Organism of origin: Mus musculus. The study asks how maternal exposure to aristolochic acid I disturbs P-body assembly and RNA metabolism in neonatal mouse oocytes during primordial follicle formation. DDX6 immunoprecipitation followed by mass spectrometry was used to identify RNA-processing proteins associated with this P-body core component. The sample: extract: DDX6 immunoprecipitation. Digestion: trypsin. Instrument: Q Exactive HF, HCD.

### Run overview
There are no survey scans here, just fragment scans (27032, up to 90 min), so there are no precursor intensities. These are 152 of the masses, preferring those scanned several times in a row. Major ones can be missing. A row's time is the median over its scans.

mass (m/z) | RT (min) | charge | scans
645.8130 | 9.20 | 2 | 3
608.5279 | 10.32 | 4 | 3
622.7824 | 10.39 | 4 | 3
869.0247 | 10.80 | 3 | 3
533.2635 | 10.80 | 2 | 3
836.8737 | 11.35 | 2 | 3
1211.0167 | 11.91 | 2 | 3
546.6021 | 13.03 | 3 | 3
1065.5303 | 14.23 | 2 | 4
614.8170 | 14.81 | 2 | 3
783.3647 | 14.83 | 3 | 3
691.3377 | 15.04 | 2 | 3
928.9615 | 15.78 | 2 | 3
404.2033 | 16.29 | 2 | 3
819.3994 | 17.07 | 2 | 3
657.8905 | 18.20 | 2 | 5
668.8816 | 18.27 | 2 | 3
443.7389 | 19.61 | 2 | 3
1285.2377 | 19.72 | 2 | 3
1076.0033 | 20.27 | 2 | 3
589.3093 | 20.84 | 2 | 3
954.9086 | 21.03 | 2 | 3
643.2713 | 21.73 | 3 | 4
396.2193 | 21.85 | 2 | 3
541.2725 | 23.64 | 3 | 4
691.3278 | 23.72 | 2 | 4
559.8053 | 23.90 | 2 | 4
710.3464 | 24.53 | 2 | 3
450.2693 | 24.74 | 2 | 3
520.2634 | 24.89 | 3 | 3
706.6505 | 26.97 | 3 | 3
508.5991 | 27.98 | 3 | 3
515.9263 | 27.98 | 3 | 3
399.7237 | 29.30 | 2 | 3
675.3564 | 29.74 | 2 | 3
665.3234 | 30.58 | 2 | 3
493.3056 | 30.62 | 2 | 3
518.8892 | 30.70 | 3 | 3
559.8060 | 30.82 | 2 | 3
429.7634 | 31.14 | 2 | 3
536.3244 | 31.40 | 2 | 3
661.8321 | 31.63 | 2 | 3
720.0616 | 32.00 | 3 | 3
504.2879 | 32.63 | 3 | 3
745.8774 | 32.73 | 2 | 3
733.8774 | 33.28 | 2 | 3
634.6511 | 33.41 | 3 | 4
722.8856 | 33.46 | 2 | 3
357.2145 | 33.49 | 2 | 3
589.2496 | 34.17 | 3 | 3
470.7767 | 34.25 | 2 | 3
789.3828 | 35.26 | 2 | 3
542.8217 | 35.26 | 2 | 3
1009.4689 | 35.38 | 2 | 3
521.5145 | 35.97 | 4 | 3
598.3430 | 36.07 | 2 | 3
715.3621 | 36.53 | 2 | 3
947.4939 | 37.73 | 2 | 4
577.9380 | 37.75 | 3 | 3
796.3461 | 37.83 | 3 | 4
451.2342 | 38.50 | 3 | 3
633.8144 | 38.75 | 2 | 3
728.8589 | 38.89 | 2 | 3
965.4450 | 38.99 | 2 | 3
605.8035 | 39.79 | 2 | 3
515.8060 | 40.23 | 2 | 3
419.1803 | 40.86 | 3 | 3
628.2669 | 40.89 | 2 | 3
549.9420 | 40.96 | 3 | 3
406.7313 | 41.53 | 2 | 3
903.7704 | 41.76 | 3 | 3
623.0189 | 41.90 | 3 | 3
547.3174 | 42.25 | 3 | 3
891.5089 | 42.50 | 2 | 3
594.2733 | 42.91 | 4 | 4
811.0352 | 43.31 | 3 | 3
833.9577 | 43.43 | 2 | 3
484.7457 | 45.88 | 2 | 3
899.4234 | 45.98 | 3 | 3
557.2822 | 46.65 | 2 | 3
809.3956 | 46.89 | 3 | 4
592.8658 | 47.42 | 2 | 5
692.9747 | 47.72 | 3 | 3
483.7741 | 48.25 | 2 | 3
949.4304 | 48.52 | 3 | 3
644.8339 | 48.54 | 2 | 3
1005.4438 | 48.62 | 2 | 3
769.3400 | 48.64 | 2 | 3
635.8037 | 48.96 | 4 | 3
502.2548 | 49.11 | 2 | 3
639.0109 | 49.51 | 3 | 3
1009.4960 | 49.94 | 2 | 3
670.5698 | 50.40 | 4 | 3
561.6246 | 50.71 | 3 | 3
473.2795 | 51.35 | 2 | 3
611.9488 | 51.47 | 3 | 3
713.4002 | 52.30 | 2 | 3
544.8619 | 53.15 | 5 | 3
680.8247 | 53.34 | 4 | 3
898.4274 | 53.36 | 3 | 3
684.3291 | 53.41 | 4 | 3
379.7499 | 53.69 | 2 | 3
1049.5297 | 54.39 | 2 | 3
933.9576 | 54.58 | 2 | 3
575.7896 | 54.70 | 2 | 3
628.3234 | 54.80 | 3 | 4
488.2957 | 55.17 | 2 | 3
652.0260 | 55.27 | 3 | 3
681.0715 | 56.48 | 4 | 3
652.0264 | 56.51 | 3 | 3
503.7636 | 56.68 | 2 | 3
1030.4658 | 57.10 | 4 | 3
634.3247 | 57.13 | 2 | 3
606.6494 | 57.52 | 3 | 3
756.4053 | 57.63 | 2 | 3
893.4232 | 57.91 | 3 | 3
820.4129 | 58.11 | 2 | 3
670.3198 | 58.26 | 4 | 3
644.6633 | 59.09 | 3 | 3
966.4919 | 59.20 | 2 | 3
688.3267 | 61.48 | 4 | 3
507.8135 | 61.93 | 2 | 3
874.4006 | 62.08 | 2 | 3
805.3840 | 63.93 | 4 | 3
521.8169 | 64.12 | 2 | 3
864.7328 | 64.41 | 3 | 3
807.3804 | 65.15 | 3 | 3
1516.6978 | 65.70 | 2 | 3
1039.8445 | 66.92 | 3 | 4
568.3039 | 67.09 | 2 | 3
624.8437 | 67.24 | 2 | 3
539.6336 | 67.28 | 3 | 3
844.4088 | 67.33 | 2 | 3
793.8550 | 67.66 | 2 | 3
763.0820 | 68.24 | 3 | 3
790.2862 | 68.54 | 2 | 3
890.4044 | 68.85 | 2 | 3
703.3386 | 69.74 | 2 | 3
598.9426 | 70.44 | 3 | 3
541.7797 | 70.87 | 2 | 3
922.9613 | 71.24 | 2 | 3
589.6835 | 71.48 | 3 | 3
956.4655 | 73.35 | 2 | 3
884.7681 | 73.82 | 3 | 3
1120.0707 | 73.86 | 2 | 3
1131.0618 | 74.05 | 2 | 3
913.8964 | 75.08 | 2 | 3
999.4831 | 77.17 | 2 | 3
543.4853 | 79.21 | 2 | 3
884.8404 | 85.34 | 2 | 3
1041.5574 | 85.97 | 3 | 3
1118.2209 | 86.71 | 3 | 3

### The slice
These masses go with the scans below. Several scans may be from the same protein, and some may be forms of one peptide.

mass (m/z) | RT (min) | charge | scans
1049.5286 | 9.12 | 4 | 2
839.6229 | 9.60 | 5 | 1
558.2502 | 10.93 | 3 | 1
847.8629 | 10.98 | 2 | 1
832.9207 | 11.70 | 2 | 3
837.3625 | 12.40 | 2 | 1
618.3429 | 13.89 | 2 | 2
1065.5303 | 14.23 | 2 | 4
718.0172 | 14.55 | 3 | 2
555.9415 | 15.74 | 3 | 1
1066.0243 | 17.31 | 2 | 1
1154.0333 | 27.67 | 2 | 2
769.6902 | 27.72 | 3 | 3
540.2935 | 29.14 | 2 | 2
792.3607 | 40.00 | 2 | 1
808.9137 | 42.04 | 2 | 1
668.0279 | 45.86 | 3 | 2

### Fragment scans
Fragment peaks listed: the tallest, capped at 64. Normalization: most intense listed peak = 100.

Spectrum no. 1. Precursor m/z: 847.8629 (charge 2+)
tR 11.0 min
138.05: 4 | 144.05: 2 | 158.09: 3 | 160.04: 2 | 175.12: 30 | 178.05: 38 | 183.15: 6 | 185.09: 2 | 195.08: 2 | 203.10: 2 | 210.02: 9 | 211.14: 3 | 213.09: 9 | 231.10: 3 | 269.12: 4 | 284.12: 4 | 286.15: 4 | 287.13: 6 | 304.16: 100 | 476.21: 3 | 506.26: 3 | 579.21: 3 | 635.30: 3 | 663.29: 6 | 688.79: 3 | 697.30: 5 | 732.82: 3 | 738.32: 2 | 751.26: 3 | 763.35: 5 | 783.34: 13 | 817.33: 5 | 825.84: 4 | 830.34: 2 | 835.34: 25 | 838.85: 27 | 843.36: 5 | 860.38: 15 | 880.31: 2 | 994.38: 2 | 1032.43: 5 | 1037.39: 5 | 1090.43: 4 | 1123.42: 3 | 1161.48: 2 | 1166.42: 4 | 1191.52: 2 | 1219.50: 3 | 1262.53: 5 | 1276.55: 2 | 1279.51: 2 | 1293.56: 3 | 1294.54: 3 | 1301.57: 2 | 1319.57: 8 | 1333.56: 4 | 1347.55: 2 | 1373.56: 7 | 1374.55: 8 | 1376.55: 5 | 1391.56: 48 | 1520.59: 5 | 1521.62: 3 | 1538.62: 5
Peak annotations: none
Match: not identified

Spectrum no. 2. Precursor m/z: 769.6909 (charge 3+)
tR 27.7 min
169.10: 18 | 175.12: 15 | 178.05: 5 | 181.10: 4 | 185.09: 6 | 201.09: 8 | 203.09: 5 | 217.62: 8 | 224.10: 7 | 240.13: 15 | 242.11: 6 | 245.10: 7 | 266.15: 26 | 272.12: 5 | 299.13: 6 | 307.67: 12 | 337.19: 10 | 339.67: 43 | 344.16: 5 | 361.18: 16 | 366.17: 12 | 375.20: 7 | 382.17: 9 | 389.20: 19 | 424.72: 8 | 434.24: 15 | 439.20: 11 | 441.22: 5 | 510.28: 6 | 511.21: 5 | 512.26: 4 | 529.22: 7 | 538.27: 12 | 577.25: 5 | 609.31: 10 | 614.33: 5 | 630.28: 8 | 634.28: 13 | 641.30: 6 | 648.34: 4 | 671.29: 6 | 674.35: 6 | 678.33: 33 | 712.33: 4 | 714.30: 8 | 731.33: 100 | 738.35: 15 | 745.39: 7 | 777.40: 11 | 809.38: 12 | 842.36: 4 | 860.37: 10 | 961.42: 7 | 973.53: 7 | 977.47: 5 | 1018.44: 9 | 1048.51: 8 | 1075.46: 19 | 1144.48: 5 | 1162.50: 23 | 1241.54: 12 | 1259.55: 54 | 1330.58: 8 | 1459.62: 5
Peak annotations: 175.12 -> y1, 361.18 -> y3, 181.10 -> y3^2, 634.28 -> y6, 731.33 -> y7, 366.17 -> y7^2, 860.37 -> y8, 961.42 -> y9, 1018.44 -> y10, 1075.46 -> y11, 1162.50 -> y12, 1259.55 -> y13, 630.28 -> y13^2, 1330.58 -> y14, 1459.62 -> y15, 169.10 -> b2, 240.13 -> b3, 337.19 -> b4, 434.24 -> b5, 678.33 -> b7, 777.40 -> b8, 977.47 -> b10, 1048.51 -> b11, 714.30 -> y7-NH3, 842.36 -> y8-H2O, 1144.48 -> y12-H2O, 1241.54 -> y13-H2O, 614.33 -> b7-CH4SO, 201.09 -> AE internal, 224.10 -> PSG-H2O internal, 242.11 -> PSG internal, 245.10 -> PM[Oxidation] internal, 266.15 -> APP internal, 272.12 -> AEA internal, 299.13 -> PSGG internal, 344.16 -> PM[Oxidation]V internal, 439.20 -> PPPM[Oxidation] internal, 441.22 -> PPM[Oxidation]V internal, 529.22 -> PSGGTE internal, 538.27 -> PPPM[Oxidation]V internal, 609.31 -> PPPM[Oxidation]VA internal, 641.30 -> PPM[Oxidation]VAE internal
Match: PAAPPPM[Oxidation]VAEAPSGGTEPGSEGER - fairly high; PAAPPP[Oxidation]MVAEAPSGGTEPGSEGER - very low
From: Y-box-binding protein 2 (Ybx2, Q9Z2C8)

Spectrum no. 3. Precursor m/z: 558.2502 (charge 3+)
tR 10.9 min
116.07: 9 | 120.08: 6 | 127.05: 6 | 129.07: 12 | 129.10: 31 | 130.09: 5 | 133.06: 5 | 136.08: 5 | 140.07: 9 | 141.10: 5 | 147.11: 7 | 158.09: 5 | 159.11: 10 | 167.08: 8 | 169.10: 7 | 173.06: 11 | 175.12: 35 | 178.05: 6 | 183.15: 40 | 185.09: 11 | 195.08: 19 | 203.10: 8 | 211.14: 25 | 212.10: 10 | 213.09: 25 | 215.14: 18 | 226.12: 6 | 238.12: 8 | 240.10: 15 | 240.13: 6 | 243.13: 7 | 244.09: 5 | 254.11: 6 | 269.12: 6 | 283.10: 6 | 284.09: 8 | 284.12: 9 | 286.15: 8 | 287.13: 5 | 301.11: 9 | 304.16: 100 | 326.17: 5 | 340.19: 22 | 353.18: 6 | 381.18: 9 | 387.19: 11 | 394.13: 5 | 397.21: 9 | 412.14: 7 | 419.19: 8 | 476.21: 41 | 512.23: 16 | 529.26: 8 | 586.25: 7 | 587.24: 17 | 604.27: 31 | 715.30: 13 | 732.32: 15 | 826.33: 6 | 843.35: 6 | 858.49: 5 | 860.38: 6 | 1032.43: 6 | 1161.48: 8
Peak annotations: 175.12 -> y1, 304.16 -> y2, 419.19 -> y3, 476.21 -> y4, 604.27 -> y5, 732.32 -> y6, 860.38 -> y7, 1032.43 -> y9, 1161.48 -> y10, 158.09 -> y1-NH3, 286.15 -> y2-H2O, 287.13 -> y2-NH3, 587.24 -> y5-NH3, 715.30 -> y6-NH3, 843.35 -> y7-NH3, 213.09 -> b2-H2O, 284.12 -> b3-H2O, 381.18 -> b4-H2O, 203.10 -> a2, 141.10 -> AP-CO internal, 169.10 -> AP internal, 173.06 -> GD internal, 183.15 -> PL-CO internal, 211.14 -> PL internal, 215.14 -> LE-CO internal, 243.13 -> LE internal, 244.09 -> DQ internal, 301.11 -> GDQ internal, 340.19 -> PLE internal, 397.21 -> PLEG internal
Match: ETAPLEGDQQQGDER - high
From: Y-box-binding protein 2 (Ybx2, Q9Z2C8)

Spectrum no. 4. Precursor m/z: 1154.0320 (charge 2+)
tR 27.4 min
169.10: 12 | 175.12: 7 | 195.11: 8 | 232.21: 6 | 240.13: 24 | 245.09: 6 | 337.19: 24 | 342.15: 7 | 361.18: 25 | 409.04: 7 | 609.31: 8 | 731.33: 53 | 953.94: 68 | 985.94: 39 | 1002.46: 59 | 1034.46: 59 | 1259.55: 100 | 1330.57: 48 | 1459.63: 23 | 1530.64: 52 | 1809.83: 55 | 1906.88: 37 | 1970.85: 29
Peak annotations: 175.12 -> y1, 361.18 -> y3, 731.33 -> y7, 1259.55 -> y13, 1330.57 -> y14, 1459.63 -> y15, 1530.64 -> y16, 1970.85 -> y20, 985.94 -> y20^2, 1034.46 -> y21^2, 169.10 -> b2, 240.13 -> b3, 337.19 -> b4, 1906.88 -> y20-CH4SO, 953.94 -> y20-CH4SO^2, 1002.46 -> y21-CH4SO^2, 195.11 -> PP internal, 245.09 -> PM[Oxidation] internal, 342.15 -> PPM[Oxidation] internal
Match: PAAPPPM[Oxidation]VAEAPSGGTEPGSEGER - low; PAAPP[Oxidation]PMVAEAPSGGTEPGSEGER - very low; PAAPPP[Oxidation]MVAEAPSGGTEPGSEGER - very low
From: Y-box-binding protein 2 (Ybx2, Q9Z2C8)

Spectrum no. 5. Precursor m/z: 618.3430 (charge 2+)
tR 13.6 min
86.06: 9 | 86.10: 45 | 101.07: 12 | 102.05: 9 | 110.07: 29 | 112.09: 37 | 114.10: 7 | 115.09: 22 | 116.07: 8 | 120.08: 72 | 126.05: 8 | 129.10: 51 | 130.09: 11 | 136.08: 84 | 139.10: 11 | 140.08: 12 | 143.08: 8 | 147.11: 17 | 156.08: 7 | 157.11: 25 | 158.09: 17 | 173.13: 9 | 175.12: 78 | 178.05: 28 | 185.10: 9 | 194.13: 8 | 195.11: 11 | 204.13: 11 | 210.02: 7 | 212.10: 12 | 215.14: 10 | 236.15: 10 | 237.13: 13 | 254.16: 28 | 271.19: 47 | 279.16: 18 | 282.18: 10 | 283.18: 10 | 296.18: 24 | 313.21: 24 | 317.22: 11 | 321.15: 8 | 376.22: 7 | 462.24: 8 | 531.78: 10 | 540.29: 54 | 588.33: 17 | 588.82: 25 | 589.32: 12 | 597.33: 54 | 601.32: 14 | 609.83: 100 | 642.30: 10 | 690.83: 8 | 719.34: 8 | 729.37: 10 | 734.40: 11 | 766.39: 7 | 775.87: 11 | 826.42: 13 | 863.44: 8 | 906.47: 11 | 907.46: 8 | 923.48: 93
Peak annotations: 175.12 -> y1, 729.37 -> y5, 826.42 -> y6, 923.48 -> y7, 462.24 -> y7^2, 540.29 -> y8^2, 313.21 -> b2, 254.16 -> b4^2, 376.22 -> b6^2, 157.11 -> y1-H2O, 158.09 -> y1-NH3, 321.15 -> y2-NH3, 531.78 -> y8-NH3^2, 296.18 -> b2-NH3, 734.40 -> b6-NH3, 609.83 -> p-NH3^2, 195.11 -> PP internal, 112.09 -> immonium R-NH3, 120.08 -> immonium F, 136.08 -> immonium Y
Match: RRPPPFFYR - high
From: Y-box-binding protein 2 (Ybx2, Q9Z2C8)

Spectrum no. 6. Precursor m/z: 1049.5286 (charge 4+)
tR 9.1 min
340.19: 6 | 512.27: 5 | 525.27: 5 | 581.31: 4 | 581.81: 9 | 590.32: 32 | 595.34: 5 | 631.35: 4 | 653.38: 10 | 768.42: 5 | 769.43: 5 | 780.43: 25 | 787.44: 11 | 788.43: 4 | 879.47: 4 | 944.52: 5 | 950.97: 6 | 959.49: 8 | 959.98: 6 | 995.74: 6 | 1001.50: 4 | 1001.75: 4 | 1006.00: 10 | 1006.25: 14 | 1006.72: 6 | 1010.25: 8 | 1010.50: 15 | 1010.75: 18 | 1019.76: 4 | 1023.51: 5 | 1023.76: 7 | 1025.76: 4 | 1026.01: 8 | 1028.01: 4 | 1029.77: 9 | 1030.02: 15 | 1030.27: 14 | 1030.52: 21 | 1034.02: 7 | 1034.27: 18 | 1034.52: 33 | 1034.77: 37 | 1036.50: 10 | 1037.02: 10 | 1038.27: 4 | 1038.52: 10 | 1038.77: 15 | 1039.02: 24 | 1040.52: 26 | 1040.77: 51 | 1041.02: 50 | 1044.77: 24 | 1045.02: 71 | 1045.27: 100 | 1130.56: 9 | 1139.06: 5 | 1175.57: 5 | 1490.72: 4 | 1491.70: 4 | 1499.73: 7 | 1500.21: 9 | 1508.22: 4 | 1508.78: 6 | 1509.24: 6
Peak annotations: 653.38 -> y5, 879.47 -> y7, 590.32 -> y10^2, 1139.06 -> y21^2, 780.43 -> b13^2, 959.49 -> b17^2, 1508.22 -> b28^2, 581.31 -> y10-H2O^2, 581.81 -> y10-NH3^2, 1037.02 -> y19-H2O^2, 1130.56 -> y21-NH3^2, 950.97 -> b17-NH3^2, 1499.73 -> b28-NH3^2, 1044.77 -> p-H2O^4, 1045.02 -> p-NH3^4, 1045.27 -> p-NH3^4 M+1
Match: RPFRPRPPQQPTTEGGDGETKPSQGPTDGSRPEPQRPR via the M+1 peak - low
From: Y-box-binding protein 2 (Ybx2, Q9Z2C8), if the peptide is right

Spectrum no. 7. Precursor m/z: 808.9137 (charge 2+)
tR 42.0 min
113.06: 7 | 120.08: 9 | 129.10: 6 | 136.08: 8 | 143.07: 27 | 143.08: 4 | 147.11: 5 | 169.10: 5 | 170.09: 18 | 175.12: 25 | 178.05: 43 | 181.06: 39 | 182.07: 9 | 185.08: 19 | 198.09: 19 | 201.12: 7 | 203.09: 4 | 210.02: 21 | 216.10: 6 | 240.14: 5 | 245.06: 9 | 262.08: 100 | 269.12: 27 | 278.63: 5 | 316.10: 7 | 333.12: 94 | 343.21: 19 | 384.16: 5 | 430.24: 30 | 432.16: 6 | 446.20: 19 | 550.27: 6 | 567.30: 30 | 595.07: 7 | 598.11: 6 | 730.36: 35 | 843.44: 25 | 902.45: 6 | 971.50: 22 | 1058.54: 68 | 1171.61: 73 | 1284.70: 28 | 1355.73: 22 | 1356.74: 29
Peak annotations: 175.12 -> y1, 343.21 -> y3, 430.24 -> y4, 567.30 -> y5, 730.36 -> y6, 843.44 -> y7, 971.50 -> y8, 1058.54 -> y9, 1171.61 -> y10, 1284.70 -> y11, 1355.73 -> y12, 262.08 -> b2, 333.12 -> b3, 446.20 -> b4, 550.27 -> y5-NH3, 198.09 -> b2-CH4SO, 245.06 -> b2-NH3, 269.12 -> b3-CH4SO, 316.10 -> b3-NH3, 169.10 -> PA internal, 201.12 -> LS internal, 216.10 -> SQ internal, 136.08 -> immonium Y, 1356.74 -> y12 M+1
Match: NM[Oxidation]ALLSQLYHSPAR - high
From: ELAV-like protein 1 (Elavl1, P70372)

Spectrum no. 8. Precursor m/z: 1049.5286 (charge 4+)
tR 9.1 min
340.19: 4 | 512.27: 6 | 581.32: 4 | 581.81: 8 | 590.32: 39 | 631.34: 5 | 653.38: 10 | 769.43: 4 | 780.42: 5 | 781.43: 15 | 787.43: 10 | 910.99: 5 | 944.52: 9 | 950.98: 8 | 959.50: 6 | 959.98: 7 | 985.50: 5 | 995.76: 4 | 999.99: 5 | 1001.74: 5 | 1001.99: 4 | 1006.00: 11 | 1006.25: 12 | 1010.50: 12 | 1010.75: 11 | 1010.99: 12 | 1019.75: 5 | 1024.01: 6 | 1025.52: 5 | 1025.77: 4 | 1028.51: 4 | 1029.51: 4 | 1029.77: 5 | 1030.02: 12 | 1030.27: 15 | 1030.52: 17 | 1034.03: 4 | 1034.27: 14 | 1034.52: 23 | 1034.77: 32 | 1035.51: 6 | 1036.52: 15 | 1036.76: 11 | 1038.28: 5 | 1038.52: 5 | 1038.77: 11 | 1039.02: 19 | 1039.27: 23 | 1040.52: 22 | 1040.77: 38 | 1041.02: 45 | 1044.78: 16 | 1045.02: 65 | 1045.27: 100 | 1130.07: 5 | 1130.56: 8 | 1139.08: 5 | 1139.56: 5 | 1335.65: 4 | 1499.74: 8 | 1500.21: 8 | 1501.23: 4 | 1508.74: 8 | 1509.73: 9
Peak annotations: 653.38 -> y5, 590.32 -> y10^2, 1139.08 -> y21^2, 780.42 -> b13^2, 959.50 -> b17^2, 581.32 -> y10-H2O^2, 581.81 -> y10-NH3^2, 1130.07 -> y21-H2O^2, 1130.56 -> y21-NH3^2, 950.98 -> b17-NH3^2, 1499.74 -> b28-NH3^2, 1044.78 -> p-H2O^4, 1045.02 -> p-NH3^4, 1045.27 -> p-NH3^4 M+1
Match: RPFRPRPPQQPTTEGGDGETKPSQGPTDGSRPEPQRPR via the M+1 peak - low
From: Y-box-binding protein 2 (Ybx2, Q9Z2C8), if the peptide is right

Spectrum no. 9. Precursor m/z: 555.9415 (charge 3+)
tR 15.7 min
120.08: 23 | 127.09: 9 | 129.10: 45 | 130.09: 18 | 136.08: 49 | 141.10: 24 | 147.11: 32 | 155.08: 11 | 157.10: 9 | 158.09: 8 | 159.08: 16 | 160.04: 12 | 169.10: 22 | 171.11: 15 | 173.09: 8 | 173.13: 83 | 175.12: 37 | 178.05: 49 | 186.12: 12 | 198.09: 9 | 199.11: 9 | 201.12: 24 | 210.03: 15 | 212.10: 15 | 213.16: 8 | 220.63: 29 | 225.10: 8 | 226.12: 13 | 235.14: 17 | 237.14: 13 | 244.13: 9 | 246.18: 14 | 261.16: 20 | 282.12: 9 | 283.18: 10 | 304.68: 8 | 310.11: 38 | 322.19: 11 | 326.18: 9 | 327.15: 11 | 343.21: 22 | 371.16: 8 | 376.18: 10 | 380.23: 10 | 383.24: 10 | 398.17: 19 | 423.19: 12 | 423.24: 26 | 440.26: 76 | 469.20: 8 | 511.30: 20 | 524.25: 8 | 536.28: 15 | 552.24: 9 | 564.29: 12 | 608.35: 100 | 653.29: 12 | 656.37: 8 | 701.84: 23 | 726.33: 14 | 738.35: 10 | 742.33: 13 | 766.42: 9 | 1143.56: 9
Peak annotations: 175.12 -> y1, 343.21 -> y3, 440.26 -> y4, 220.63 -> y4^2, 511.30 -> y5, 608.35 -> y6, 304.68 -> y6^2, 766.42 -> y8, 199.11 -> b2, 371.16 -> b4, 742.33 -> b8, 158.09 -> y1-NH3, 326.18 -> y3-NH3, 552.24 -> b6-H2O, 653.29 -> b7-H2O, 171.11 -> a2, 226.12 -> ATA-H2O internal, 244.13 -> ATA internal, 398.17 -> PGN[Deamidated]Q internal, 469.20 -> PGN[Deamidated]QA internal
Match: TPGN[Deamidated]QATAASGTPAPPAR - fairly high
From: Y-box-binding protein 2 (Ybx2, Q9Z2C8)

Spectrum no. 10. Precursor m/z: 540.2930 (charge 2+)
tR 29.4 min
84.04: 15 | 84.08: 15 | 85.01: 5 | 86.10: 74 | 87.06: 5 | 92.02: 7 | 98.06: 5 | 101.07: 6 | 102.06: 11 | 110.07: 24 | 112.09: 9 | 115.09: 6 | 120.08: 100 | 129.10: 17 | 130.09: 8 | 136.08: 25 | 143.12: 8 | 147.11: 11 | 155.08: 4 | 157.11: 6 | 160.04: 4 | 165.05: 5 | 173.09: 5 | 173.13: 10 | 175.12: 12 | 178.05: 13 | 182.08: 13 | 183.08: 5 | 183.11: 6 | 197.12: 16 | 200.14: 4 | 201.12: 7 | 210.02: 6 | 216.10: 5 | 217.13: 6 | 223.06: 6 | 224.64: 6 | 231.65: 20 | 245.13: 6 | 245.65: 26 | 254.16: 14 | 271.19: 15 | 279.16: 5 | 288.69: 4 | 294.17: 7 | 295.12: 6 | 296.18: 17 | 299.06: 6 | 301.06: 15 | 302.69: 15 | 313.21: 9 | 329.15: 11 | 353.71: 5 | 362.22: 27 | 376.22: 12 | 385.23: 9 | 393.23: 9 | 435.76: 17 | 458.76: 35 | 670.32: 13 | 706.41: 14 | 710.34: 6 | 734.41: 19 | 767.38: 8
Against scan 5, this peptide measures about 156.10 Da lighter. Shared peaks include scan 5's b2, b4^2 and b6^2. Moved by the same mass: scan 5's y6 to 670.32 (y5 here), y7 to 767.38 (y6 here).
Peak annotations: 182.08 -> y1, 329.15 -> y2, 670.32 -> y5, 767.38 -> y6, 313.21 -> b2, 254.16 -> b4^2, 302.69 -> b5^2, 376.22 -> b6^2, 296.18 -> b2-NH3, 393.23 -> b3-NH3, 245.65 -> b4-NH3^2, 294.17 -> b5-NH3^2, 734.41 -> b6-NH3, 112.09 -> immonium R-NH3, 120.08 -> immonium F, 136.08 -> immonium Y
Match: RRPPPFFY - high
From: Y-box-binding protein 2 (Ybx2, Q9Z2C8)

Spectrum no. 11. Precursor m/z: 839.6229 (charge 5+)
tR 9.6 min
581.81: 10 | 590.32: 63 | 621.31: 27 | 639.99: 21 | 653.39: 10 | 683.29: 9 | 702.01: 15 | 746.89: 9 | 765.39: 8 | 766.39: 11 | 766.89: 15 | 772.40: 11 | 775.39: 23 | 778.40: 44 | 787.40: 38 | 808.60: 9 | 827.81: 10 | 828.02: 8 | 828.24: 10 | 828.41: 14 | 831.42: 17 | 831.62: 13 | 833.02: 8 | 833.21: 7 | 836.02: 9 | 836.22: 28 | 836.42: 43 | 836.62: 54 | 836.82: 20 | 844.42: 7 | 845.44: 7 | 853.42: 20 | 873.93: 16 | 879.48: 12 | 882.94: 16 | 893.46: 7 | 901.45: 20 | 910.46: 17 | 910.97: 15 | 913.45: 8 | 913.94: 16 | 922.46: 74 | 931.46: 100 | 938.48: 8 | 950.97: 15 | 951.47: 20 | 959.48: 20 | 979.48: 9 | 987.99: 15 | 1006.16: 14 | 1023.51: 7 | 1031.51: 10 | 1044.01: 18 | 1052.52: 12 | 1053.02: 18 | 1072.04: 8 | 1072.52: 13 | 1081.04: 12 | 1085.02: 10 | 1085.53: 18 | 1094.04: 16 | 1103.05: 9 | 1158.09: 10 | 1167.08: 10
Peak annotations: 879.48 -> y7, 590.32 -> y10^2, 746.89 -> y13^2, 775.39 -> y14^2, 882.94 -> y16^2, 931.46 -> y17^2, 621.31 -> y17^3, 959.48 -> b17^2, 639.99 -> b17^3, 987.99 -> b18^2, 1052.52 -> b19^2, 702.01 -> b19^3, 1103.05 -> b20^2, 1167.08 -> b21^2, 778.40 -> b21^3, 901.45 -> b25^3, 581.81 -> y10-NH3^2, 766.39 -> y14-H2O^2, 766.89 -> y14-NH3^2, 873.93 -> y16-H2O^2, 922.46 -> y17-H2O^2, 893.46 -> b16-NH3^2, 950.97 -> b17-NH3^2, 979.48 -> b18-NH3^2, 1044.01 -> b19-NH3^2, 1094.04 -> b20-H2O^2, 1158.09 -> b21-H2O^2, 836.02 -> p-H2O^5, 836.22 -> p-NH3^5, 836.42 -> p-NH3^5 M+1, 836.62 -> p-NH3^5 M+2, 836.82 -> p-NH3^5 M+3, 951.47 -> b17-NH3^2 M+1, 1053.02 -> b19^2 M+1
Match: RPFRPRPPQQPTTEGGDGETKPSQGPTDGSRPEPQRPR - fairly high
From: Y-box-binding protein 2 (Ybx2, Q9Z2C8)

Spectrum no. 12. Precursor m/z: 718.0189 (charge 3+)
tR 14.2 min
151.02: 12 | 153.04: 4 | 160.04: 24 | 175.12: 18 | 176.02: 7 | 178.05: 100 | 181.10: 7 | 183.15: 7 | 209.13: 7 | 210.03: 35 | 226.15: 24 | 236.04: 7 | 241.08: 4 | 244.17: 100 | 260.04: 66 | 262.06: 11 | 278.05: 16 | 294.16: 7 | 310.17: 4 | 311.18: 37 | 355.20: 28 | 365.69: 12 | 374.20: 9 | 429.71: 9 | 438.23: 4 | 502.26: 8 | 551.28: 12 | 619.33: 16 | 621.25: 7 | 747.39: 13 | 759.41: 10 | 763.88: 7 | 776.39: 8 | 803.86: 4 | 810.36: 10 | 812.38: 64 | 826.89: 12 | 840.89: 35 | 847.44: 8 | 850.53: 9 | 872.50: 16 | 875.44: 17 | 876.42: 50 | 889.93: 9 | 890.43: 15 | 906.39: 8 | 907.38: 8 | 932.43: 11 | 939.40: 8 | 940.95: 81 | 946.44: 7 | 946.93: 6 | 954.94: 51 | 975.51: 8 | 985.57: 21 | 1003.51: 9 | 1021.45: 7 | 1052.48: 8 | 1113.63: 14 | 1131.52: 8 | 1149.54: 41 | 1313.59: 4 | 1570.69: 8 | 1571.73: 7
Peak annotations: 244.17 -> y2, 810.36 -> y8, 939.40 -> y9, 1052.48 -> y10, 1149.54 -> y11, 311.18 -> b3, 619.33 -> b6, 310.17 -> b6^2, 747.39 -> b7, 374.20 -> b7^2, 875.44 -> b8, 438.23 -> b8^2, 1003.51 -> b9, 502.26 -> b9^2, 812.38 -> b15^2, 840.89 -> b16^2, 890.43 -> b17^2, 954.94 -> b18^2, 226.15 -> y2-H2O, 355.20 -> y3-H2O, 1131.52 -> y11-H2O, 294.16 -> b3-NH3, 365.69 -> b7-NH3^2, 429.71 -> b8-NH3^2, 803.86 -> b15-NH3^2, 975.51 -> a9, 621.25 -> PIEGSD[Cation:Na] internal
Match: GPRPPNQQQPIEGSDGVEPK plus a sodium ion in place of a proton (+21.982 Da), site not determined - fairly high
From: Y-box-binding protein 2 (Ybx2, Q9Z2C8)

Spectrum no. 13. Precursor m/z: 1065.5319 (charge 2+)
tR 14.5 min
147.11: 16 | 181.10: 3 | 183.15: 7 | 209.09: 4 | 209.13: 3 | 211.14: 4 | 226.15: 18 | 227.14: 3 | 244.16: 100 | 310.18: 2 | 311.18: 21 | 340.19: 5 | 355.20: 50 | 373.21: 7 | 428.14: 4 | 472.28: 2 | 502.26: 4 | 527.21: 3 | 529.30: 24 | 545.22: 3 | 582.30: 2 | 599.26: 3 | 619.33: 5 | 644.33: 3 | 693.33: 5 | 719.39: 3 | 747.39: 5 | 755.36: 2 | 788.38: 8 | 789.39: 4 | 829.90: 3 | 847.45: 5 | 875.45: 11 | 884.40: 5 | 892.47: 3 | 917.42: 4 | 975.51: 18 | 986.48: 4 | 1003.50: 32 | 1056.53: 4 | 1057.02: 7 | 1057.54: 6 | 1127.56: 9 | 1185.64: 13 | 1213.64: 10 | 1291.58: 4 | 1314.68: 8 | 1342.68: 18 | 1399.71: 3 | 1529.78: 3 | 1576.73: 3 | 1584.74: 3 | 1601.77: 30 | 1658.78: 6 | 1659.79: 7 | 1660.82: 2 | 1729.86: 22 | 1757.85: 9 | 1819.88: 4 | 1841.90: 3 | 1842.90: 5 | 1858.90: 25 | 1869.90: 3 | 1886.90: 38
Relative to scan 12, the neutral mass is about 21.99 Da lighter. Shared peaks include scan 12's b3, b6, b7, b8, b9 and y2. Shifted by that mass, divided by the ion's charge: that scan's b16^2 to 829.90, y8 to 788.38, y9 to 917.42, y11 to 1127.56.
Peak annotations: 147.11 -> y1, 244.16 -> y2, 373.21 -> y3, 472.28 -> y4, 529.30 -> y5, 644.33 -> y6, 788.38 -> y8, 917.42 -> y9, 1127.56 -> y11, 1819.88 -> y17, 311.18 -> b3, 619.33 -> b6, 747.39 -> b7, 875.45 -> b8, 1003.50 -> b9, 1213.64 -> b11, 1342.68 -> b12, 1399.71 -> b13, 1601.77 -> b15, 1658.78 -> b16, 829.90 -> b16^2, 1757.85 -> b17, 1886.90 -> b18, 226.15 -> y2-H2O, 227.14 -> y2-NH3, 355.20 -> y3-H2O, 986.48 -> b9-NH3, 1584.74 -> b15-NH3, 719.39 -> a7, 847.45 -> a8, 975.51 -> a9, 1185.64 -> a11, 1314.68 -> a12, 1729.86 -> a17, 1858.90 -> a18, 1056.53 -> p-H2O^2, 1057.02 -> p-NH3^2, 183.15 -> PI-CO internal, 211.14 -> PI internal, 340.19 -> PIE internal, 599.26 -> PIEGSD internal, 693.33 -> PPNQQQ internal, 1659.79 -> b16 M+1
Match: GPRPPNQQQPIEGSDGVEPK - high
From: Y-box-binding protein 2 (Ybx2, Q9Z2C8)

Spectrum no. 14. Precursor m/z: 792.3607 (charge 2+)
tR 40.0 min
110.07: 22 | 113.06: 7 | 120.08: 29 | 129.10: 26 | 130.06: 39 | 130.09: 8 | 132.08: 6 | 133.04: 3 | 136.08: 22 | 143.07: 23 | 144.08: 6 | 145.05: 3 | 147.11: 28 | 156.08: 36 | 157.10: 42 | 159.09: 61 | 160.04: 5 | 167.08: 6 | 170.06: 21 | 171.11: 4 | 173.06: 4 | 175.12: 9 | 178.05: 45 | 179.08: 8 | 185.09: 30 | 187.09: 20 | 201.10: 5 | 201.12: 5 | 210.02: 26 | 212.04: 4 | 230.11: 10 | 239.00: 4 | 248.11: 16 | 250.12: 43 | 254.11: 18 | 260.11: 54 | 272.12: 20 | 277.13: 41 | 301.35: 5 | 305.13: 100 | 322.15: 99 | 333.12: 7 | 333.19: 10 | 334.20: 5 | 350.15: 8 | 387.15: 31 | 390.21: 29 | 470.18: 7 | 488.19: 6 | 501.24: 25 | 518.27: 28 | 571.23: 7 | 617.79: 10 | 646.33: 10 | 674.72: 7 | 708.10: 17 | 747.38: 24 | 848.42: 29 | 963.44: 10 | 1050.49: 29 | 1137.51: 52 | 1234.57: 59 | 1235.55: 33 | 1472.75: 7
Peak annotations: 147.11 -> y1, 333.19 -> y2, 390.21 -> y3, 518.27 -> y4, 646.33 -> y5, 747.38 -> y6, 848.42 -> y7, 963.44 -> y8, 1050.49 -> y9, 1137.51 -> y10, 1234.57 -> y11, 617.79 -> y11^2, 350.15 -> b2, 129.10 -> y1-H2O, 130.09 -> y1-NH3, 501.24 -> y4-NH3, 322.15 -> a2, 254.11 -> PSS-H2O internal, 272.12 -> PSS internal, 387.15 -> PSSD internal, 136.08 -> immonium Y, 159.09 -> immonium W
Match: WYPSSDTTQQGWK - high
From: RNA-binding protein with multiple splicing 2 (Rbpms2, Q8VC52)

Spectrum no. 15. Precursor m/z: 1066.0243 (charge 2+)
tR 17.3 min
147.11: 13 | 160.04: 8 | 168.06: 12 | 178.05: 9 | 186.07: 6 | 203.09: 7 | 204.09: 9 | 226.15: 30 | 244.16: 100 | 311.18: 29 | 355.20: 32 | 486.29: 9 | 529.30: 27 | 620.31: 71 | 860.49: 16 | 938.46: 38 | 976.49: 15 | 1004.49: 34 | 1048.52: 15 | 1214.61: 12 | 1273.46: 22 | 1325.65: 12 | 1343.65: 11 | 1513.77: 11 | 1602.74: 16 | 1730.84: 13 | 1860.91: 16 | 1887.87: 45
Compared with scan 13, the neutral mass is about 0.98 Da heavier. The peaks in common include that scan's b3, y1, y2 and y5. Shifted by that mass: that scan's b6 to 620.31, b9 to 1004.49, b12 to 1343.65, b15 to 1602.74, b18 to 1887.87.
Peak annotations: 147.11 -> y1, 244.16 -> y2, 529.30 -> y5, 311.18 -> b3, 620.31 -> b6, 1004.49 -> b9, 1343.65 -> b12, 1602.74 -> b15, 1887.87 -> b18, 226.15 -> y2-H2O, 355.20 -> y3-H2O, 1325.65 -> b12-H2O, 976.49 -> a9
Match: GPRPPN[Deamidated]QQQPIEGSDGVEPK - fairly high
From: Y-box-binding protein 2 (Ybx2, Q9Z2C8)

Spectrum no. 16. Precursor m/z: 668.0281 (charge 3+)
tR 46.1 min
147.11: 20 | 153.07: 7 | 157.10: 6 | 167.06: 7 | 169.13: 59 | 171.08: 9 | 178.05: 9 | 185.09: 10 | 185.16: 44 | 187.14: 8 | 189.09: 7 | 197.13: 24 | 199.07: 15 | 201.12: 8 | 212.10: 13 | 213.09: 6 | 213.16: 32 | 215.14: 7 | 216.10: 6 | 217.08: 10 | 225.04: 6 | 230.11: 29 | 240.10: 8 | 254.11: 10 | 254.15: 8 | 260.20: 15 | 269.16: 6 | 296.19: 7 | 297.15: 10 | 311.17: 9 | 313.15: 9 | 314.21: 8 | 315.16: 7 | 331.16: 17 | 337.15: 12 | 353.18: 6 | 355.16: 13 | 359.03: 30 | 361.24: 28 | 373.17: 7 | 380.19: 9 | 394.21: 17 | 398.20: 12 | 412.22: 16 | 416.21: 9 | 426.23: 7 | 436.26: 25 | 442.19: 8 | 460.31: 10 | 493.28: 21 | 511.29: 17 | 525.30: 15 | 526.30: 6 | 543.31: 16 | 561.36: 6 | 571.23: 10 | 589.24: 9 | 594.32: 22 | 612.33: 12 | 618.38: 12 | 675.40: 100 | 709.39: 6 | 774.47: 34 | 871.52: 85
Peak annotations: 147.11 -> y1, 260.20 -> y2, 361.24 -> y3, 460.31 -> y4, 561.36 -> y5, 618.38 -> y6, 675.40 -> y7, 774.47 -> y8, 871.52 -> y9, 436.26 -> y9^2, 216.10 -> GGT internal, 254.15 -> PVG internal, 296.19 -> VTI-H2O internal, 311.17 -> PVGG internal, 313.15 -> TQT-H2O internal, 314.21 -> VTI internal, 315.16 -> VGGT internal, 331.16 -> TQT internal, 398.20 -> QTPA internal, 412.22 -> PVGGT internal, 511.29 -> PVGGTV internal
Match: VMTQTPASVSEPVGGTVTIK - fairly high

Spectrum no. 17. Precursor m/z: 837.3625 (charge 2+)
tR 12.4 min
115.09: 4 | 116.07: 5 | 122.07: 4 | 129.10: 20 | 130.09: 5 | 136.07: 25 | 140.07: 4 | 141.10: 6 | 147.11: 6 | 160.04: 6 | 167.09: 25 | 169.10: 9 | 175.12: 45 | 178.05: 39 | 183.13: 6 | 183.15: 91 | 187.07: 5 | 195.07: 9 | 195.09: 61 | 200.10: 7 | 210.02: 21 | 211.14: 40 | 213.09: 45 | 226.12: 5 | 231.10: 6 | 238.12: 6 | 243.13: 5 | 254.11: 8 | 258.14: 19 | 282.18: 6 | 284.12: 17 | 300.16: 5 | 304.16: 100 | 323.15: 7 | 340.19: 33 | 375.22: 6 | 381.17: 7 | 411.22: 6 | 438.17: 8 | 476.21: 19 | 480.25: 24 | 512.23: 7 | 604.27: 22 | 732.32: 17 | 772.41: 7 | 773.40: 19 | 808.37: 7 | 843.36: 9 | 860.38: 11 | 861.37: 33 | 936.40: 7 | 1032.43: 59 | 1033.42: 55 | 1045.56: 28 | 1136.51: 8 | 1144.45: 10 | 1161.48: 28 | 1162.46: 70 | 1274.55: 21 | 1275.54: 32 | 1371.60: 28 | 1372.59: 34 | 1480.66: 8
Relative to scan 3, this peptide measures about 0.98 Da heavier. Shared peaks include scan 3's y1, y2, y4, y5 and y6. Shifted by that mass: scan 3's y7 to 861.37, y9 to 1033.42, y10 to 1162.46.
Peak annotations: 175.12 -> y1, 304.16 -> y2, 476.21 -> y4, 604.27 -> y5, 732.32 -> y6, 861.37 -> y7, 1033.42 -> y9, 1162.46 -> y10, 1275.54 -> y11, 1372.59 -> y12, 231.10 -> b2, 843.36 -> y7-H2O, 1144.45 -> y10-H2O, 213.09 -> b2-H2O, 284.12 -> b3-H2O, 381.17 -> b4-H2O, 141.10 -> AP-CO internal, 169.10 -> AP internal, 183.15 -> PL-CO internal, 187.07 -> EG internal, 211.14 -> PL internal, 243.13 -> LE internal, 282.18 -> APL internal, 300.16 -> LEG internal, 340.19 -> PLE internal, 411.22 -> APLE internal
Match: ETAPLEGDQ[Deamidated]QQGDER - fairly high
From: Y-box-binding protein 2 (Ybx2, Q9Z2C8)

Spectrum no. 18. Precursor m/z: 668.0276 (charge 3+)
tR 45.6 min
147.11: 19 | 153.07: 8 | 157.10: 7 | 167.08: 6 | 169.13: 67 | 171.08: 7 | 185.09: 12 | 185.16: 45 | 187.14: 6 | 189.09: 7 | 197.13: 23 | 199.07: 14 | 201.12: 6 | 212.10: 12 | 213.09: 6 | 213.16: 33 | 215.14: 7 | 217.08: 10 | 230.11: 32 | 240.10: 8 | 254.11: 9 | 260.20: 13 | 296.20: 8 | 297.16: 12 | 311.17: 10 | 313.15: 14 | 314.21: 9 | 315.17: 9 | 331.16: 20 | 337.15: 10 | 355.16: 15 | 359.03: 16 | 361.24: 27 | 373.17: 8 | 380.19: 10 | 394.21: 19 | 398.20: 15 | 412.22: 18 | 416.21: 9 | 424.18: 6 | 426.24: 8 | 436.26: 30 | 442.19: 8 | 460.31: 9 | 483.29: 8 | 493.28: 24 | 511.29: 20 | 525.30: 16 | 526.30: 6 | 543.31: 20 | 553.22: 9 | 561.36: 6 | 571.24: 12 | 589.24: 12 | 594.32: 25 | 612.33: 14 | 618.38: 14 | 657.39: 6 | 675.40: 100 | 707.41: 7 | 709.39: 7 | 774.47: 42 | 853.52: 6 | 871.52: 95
The same precursor as scan 16. Shared peaks include that scan's y3, y4, y5, y6, y7, y8, y9 and y9^2.
Peak annotations: 147.11 -> y1, 260.20 -> y2, 361.24 -> y3, 460.31 -> y4, 561.36 -> y5, 618.38 -> y6, 675.40 -> y7, 774.47 -> y8, 871.52 -> y9, 436.26 -> y9^2, 657.39 -> y7-H2O, 853.52 -> y9-H2O, 296.20 -> VTI-H2O internal, 311.17 -> PVGG internal, 313.15 -> TQT-H2O internal, 314.21 -> VTI internal, 315.17 -> VGGT internal, 331.16 -> TQT internal, 398.20 -> QTPA internal, 412.22 -> PVGGT internal, 511.29 -> PVGGTV internal
Match: VMTQTPASVSEPVGGTVTIK - fairly high

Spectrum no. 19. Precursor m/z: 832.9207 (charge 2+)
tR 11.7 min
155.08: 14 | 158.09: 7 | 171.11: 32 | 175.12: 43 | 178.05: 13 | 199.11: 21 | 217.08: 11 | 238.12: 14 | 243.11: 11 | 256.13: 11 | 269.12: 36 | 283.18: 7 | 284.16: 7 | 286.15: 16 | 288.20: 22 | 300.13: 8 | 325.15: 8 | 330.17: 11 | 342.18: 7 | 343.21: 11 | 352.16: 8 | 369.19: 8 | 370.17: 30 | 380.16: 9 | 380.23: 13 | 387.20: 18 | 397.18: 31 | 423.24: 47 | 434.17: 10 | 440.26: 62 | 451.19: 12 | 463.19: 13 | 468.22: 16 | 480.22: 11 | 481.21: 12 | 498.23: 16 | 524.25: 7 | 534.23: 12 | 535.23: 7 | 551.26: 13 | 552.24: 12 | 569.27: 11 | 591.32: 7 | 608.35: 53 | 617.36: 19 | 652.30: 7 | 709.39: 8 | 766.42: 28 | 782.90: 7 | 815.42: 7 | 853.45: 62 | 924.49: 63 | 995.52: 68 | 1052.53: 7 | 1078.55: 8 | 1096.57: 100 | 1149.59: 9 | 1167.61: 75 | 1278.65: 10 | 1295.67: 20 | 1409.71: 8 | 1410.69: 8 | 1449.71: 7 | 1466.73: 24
Relative to scan 9, the neutral mass is about 0.98 Da lighter. Shared peaks include scan 9's b2, y1, y3, y4, y6 and y8. Moved by the same mass: that scan's b4 to 370.17.
Peak annotations: 175.12 -> y1, 343.21 -> y3, 440.26 -> y4, 608.35 -> y6, 709.39 -> y7, 766.42 -> y8, 853.45 -> y9, 924.49 -> y10, 995.52 -> y11, 1096.57 -> y12, 1167.61 -> y13, 1295.67 -> y14, 1409.71 -> y15, 1466.73 -> y16, 199.11 -> b2, 256.13 -> b3, 370.17 -> b4, 498.23 -> b5, 569.27 -> b6, 158.09 -> y1-NH3, 423.24 -> y4-NH3, 591.32 -> y6-NH3, 1078.55 -> y12-H2O, 1149.59 -> y13-H2O, 1278.65 -> y14-NH3, 1449.71 -> y16-NH3, 238.12 -> b3-H2O, 352.16 -> b4-H2O, 480.22 -> b5-H2O, 481.21 -> b5-NH3, 551.26 -> b6-H2O, 552.24 -> b6-NH3, 652.30 -> b7-H2O, 171.11 -> a2, 342.18 -> a4, 155.08 -> PG internal, 243.11 -> NQ internal, 269.12 -> PGN internal, 300.13 -> GNQ internal, 397.18 -> PGNQ internal, 468.22 -> PGNQA internal
Match: TPGNQATAASGTPAPPAR - high
From: Y-box-binding protein 2 (Ybx2, Q9Z2C8)

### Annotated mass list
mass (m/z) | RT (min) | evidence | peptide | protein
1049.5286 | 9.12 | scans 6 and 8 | RPFRPRPPQQPTTEGGDGETKPSQGPTDGSRPEPQRPR via the M+1 peak (uncertain) | Ybx2, if the peptide is right
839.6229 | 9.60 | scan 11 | RPFRPRPPQQPTTEGGDGETKPSQGPTDGSRPEPQRPR | Ybx2
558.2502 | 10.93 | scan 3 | ETAPLEGDQQQGDER | Ybx2
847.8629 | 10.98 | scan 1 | no label | -
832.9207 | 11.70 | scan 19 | TPGNQATAASGTPAPPAR | Ybx2
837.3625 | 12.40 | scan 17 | ETAPLEGDQ[Deamidated]QQGDER | Ybx2
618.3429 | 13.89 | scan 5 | RRPPPFFYR | Ybx2
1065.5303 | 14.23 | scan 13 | GPRPPNQQQPIEGSDGVEPK | Ybx2
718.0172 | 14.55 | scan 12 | GPRPPNQQQPIEGSDGVEPK and a sodium ion in place of a proton (+21.982 Da), position not fixed by the fragments | Ybx2
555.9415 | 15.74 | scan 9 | TPGN[Deamidated]QATAASGTPAPPAR | Ybx2
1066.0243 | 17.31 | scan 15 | GPRPPN[Deamidated]QQQPIEGSDGVEPK | Ybx2
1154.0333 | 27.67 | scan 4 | PAAPPPM[Oxidation]VAEAPSGGTEPGSEGER (site uncertain) | Ybx2
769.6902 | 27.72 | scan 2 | PAAPPPM[Oxidation]VAEAPSGGTEPGSEGER (site uncertain) | Ybx2
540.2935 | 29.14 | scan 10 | RRPPPFFY | Ybx2
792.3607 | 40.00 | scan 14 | WYPSSDTTQQGWK | Rbpms2
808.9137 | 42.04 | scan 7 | NM[Oxidation]ALLSQLYHSPAR | Elavl1
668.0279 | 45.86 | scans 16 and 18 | VMTQTPASVSEPVGGTVTIK | -

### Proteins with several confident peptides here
- Scans 2, 3, 4, 5, 9, 10, 11, 12, 13, 15, 17 and 19: 7 peptides of Y-box-binding protein 2 (Ybx2, Q9Z2C8). These scans cover residues 67-84, 191-214, 225-233, 239-273 and 285-322 of its 360 residues. Scans 6 and 8 may belong here too.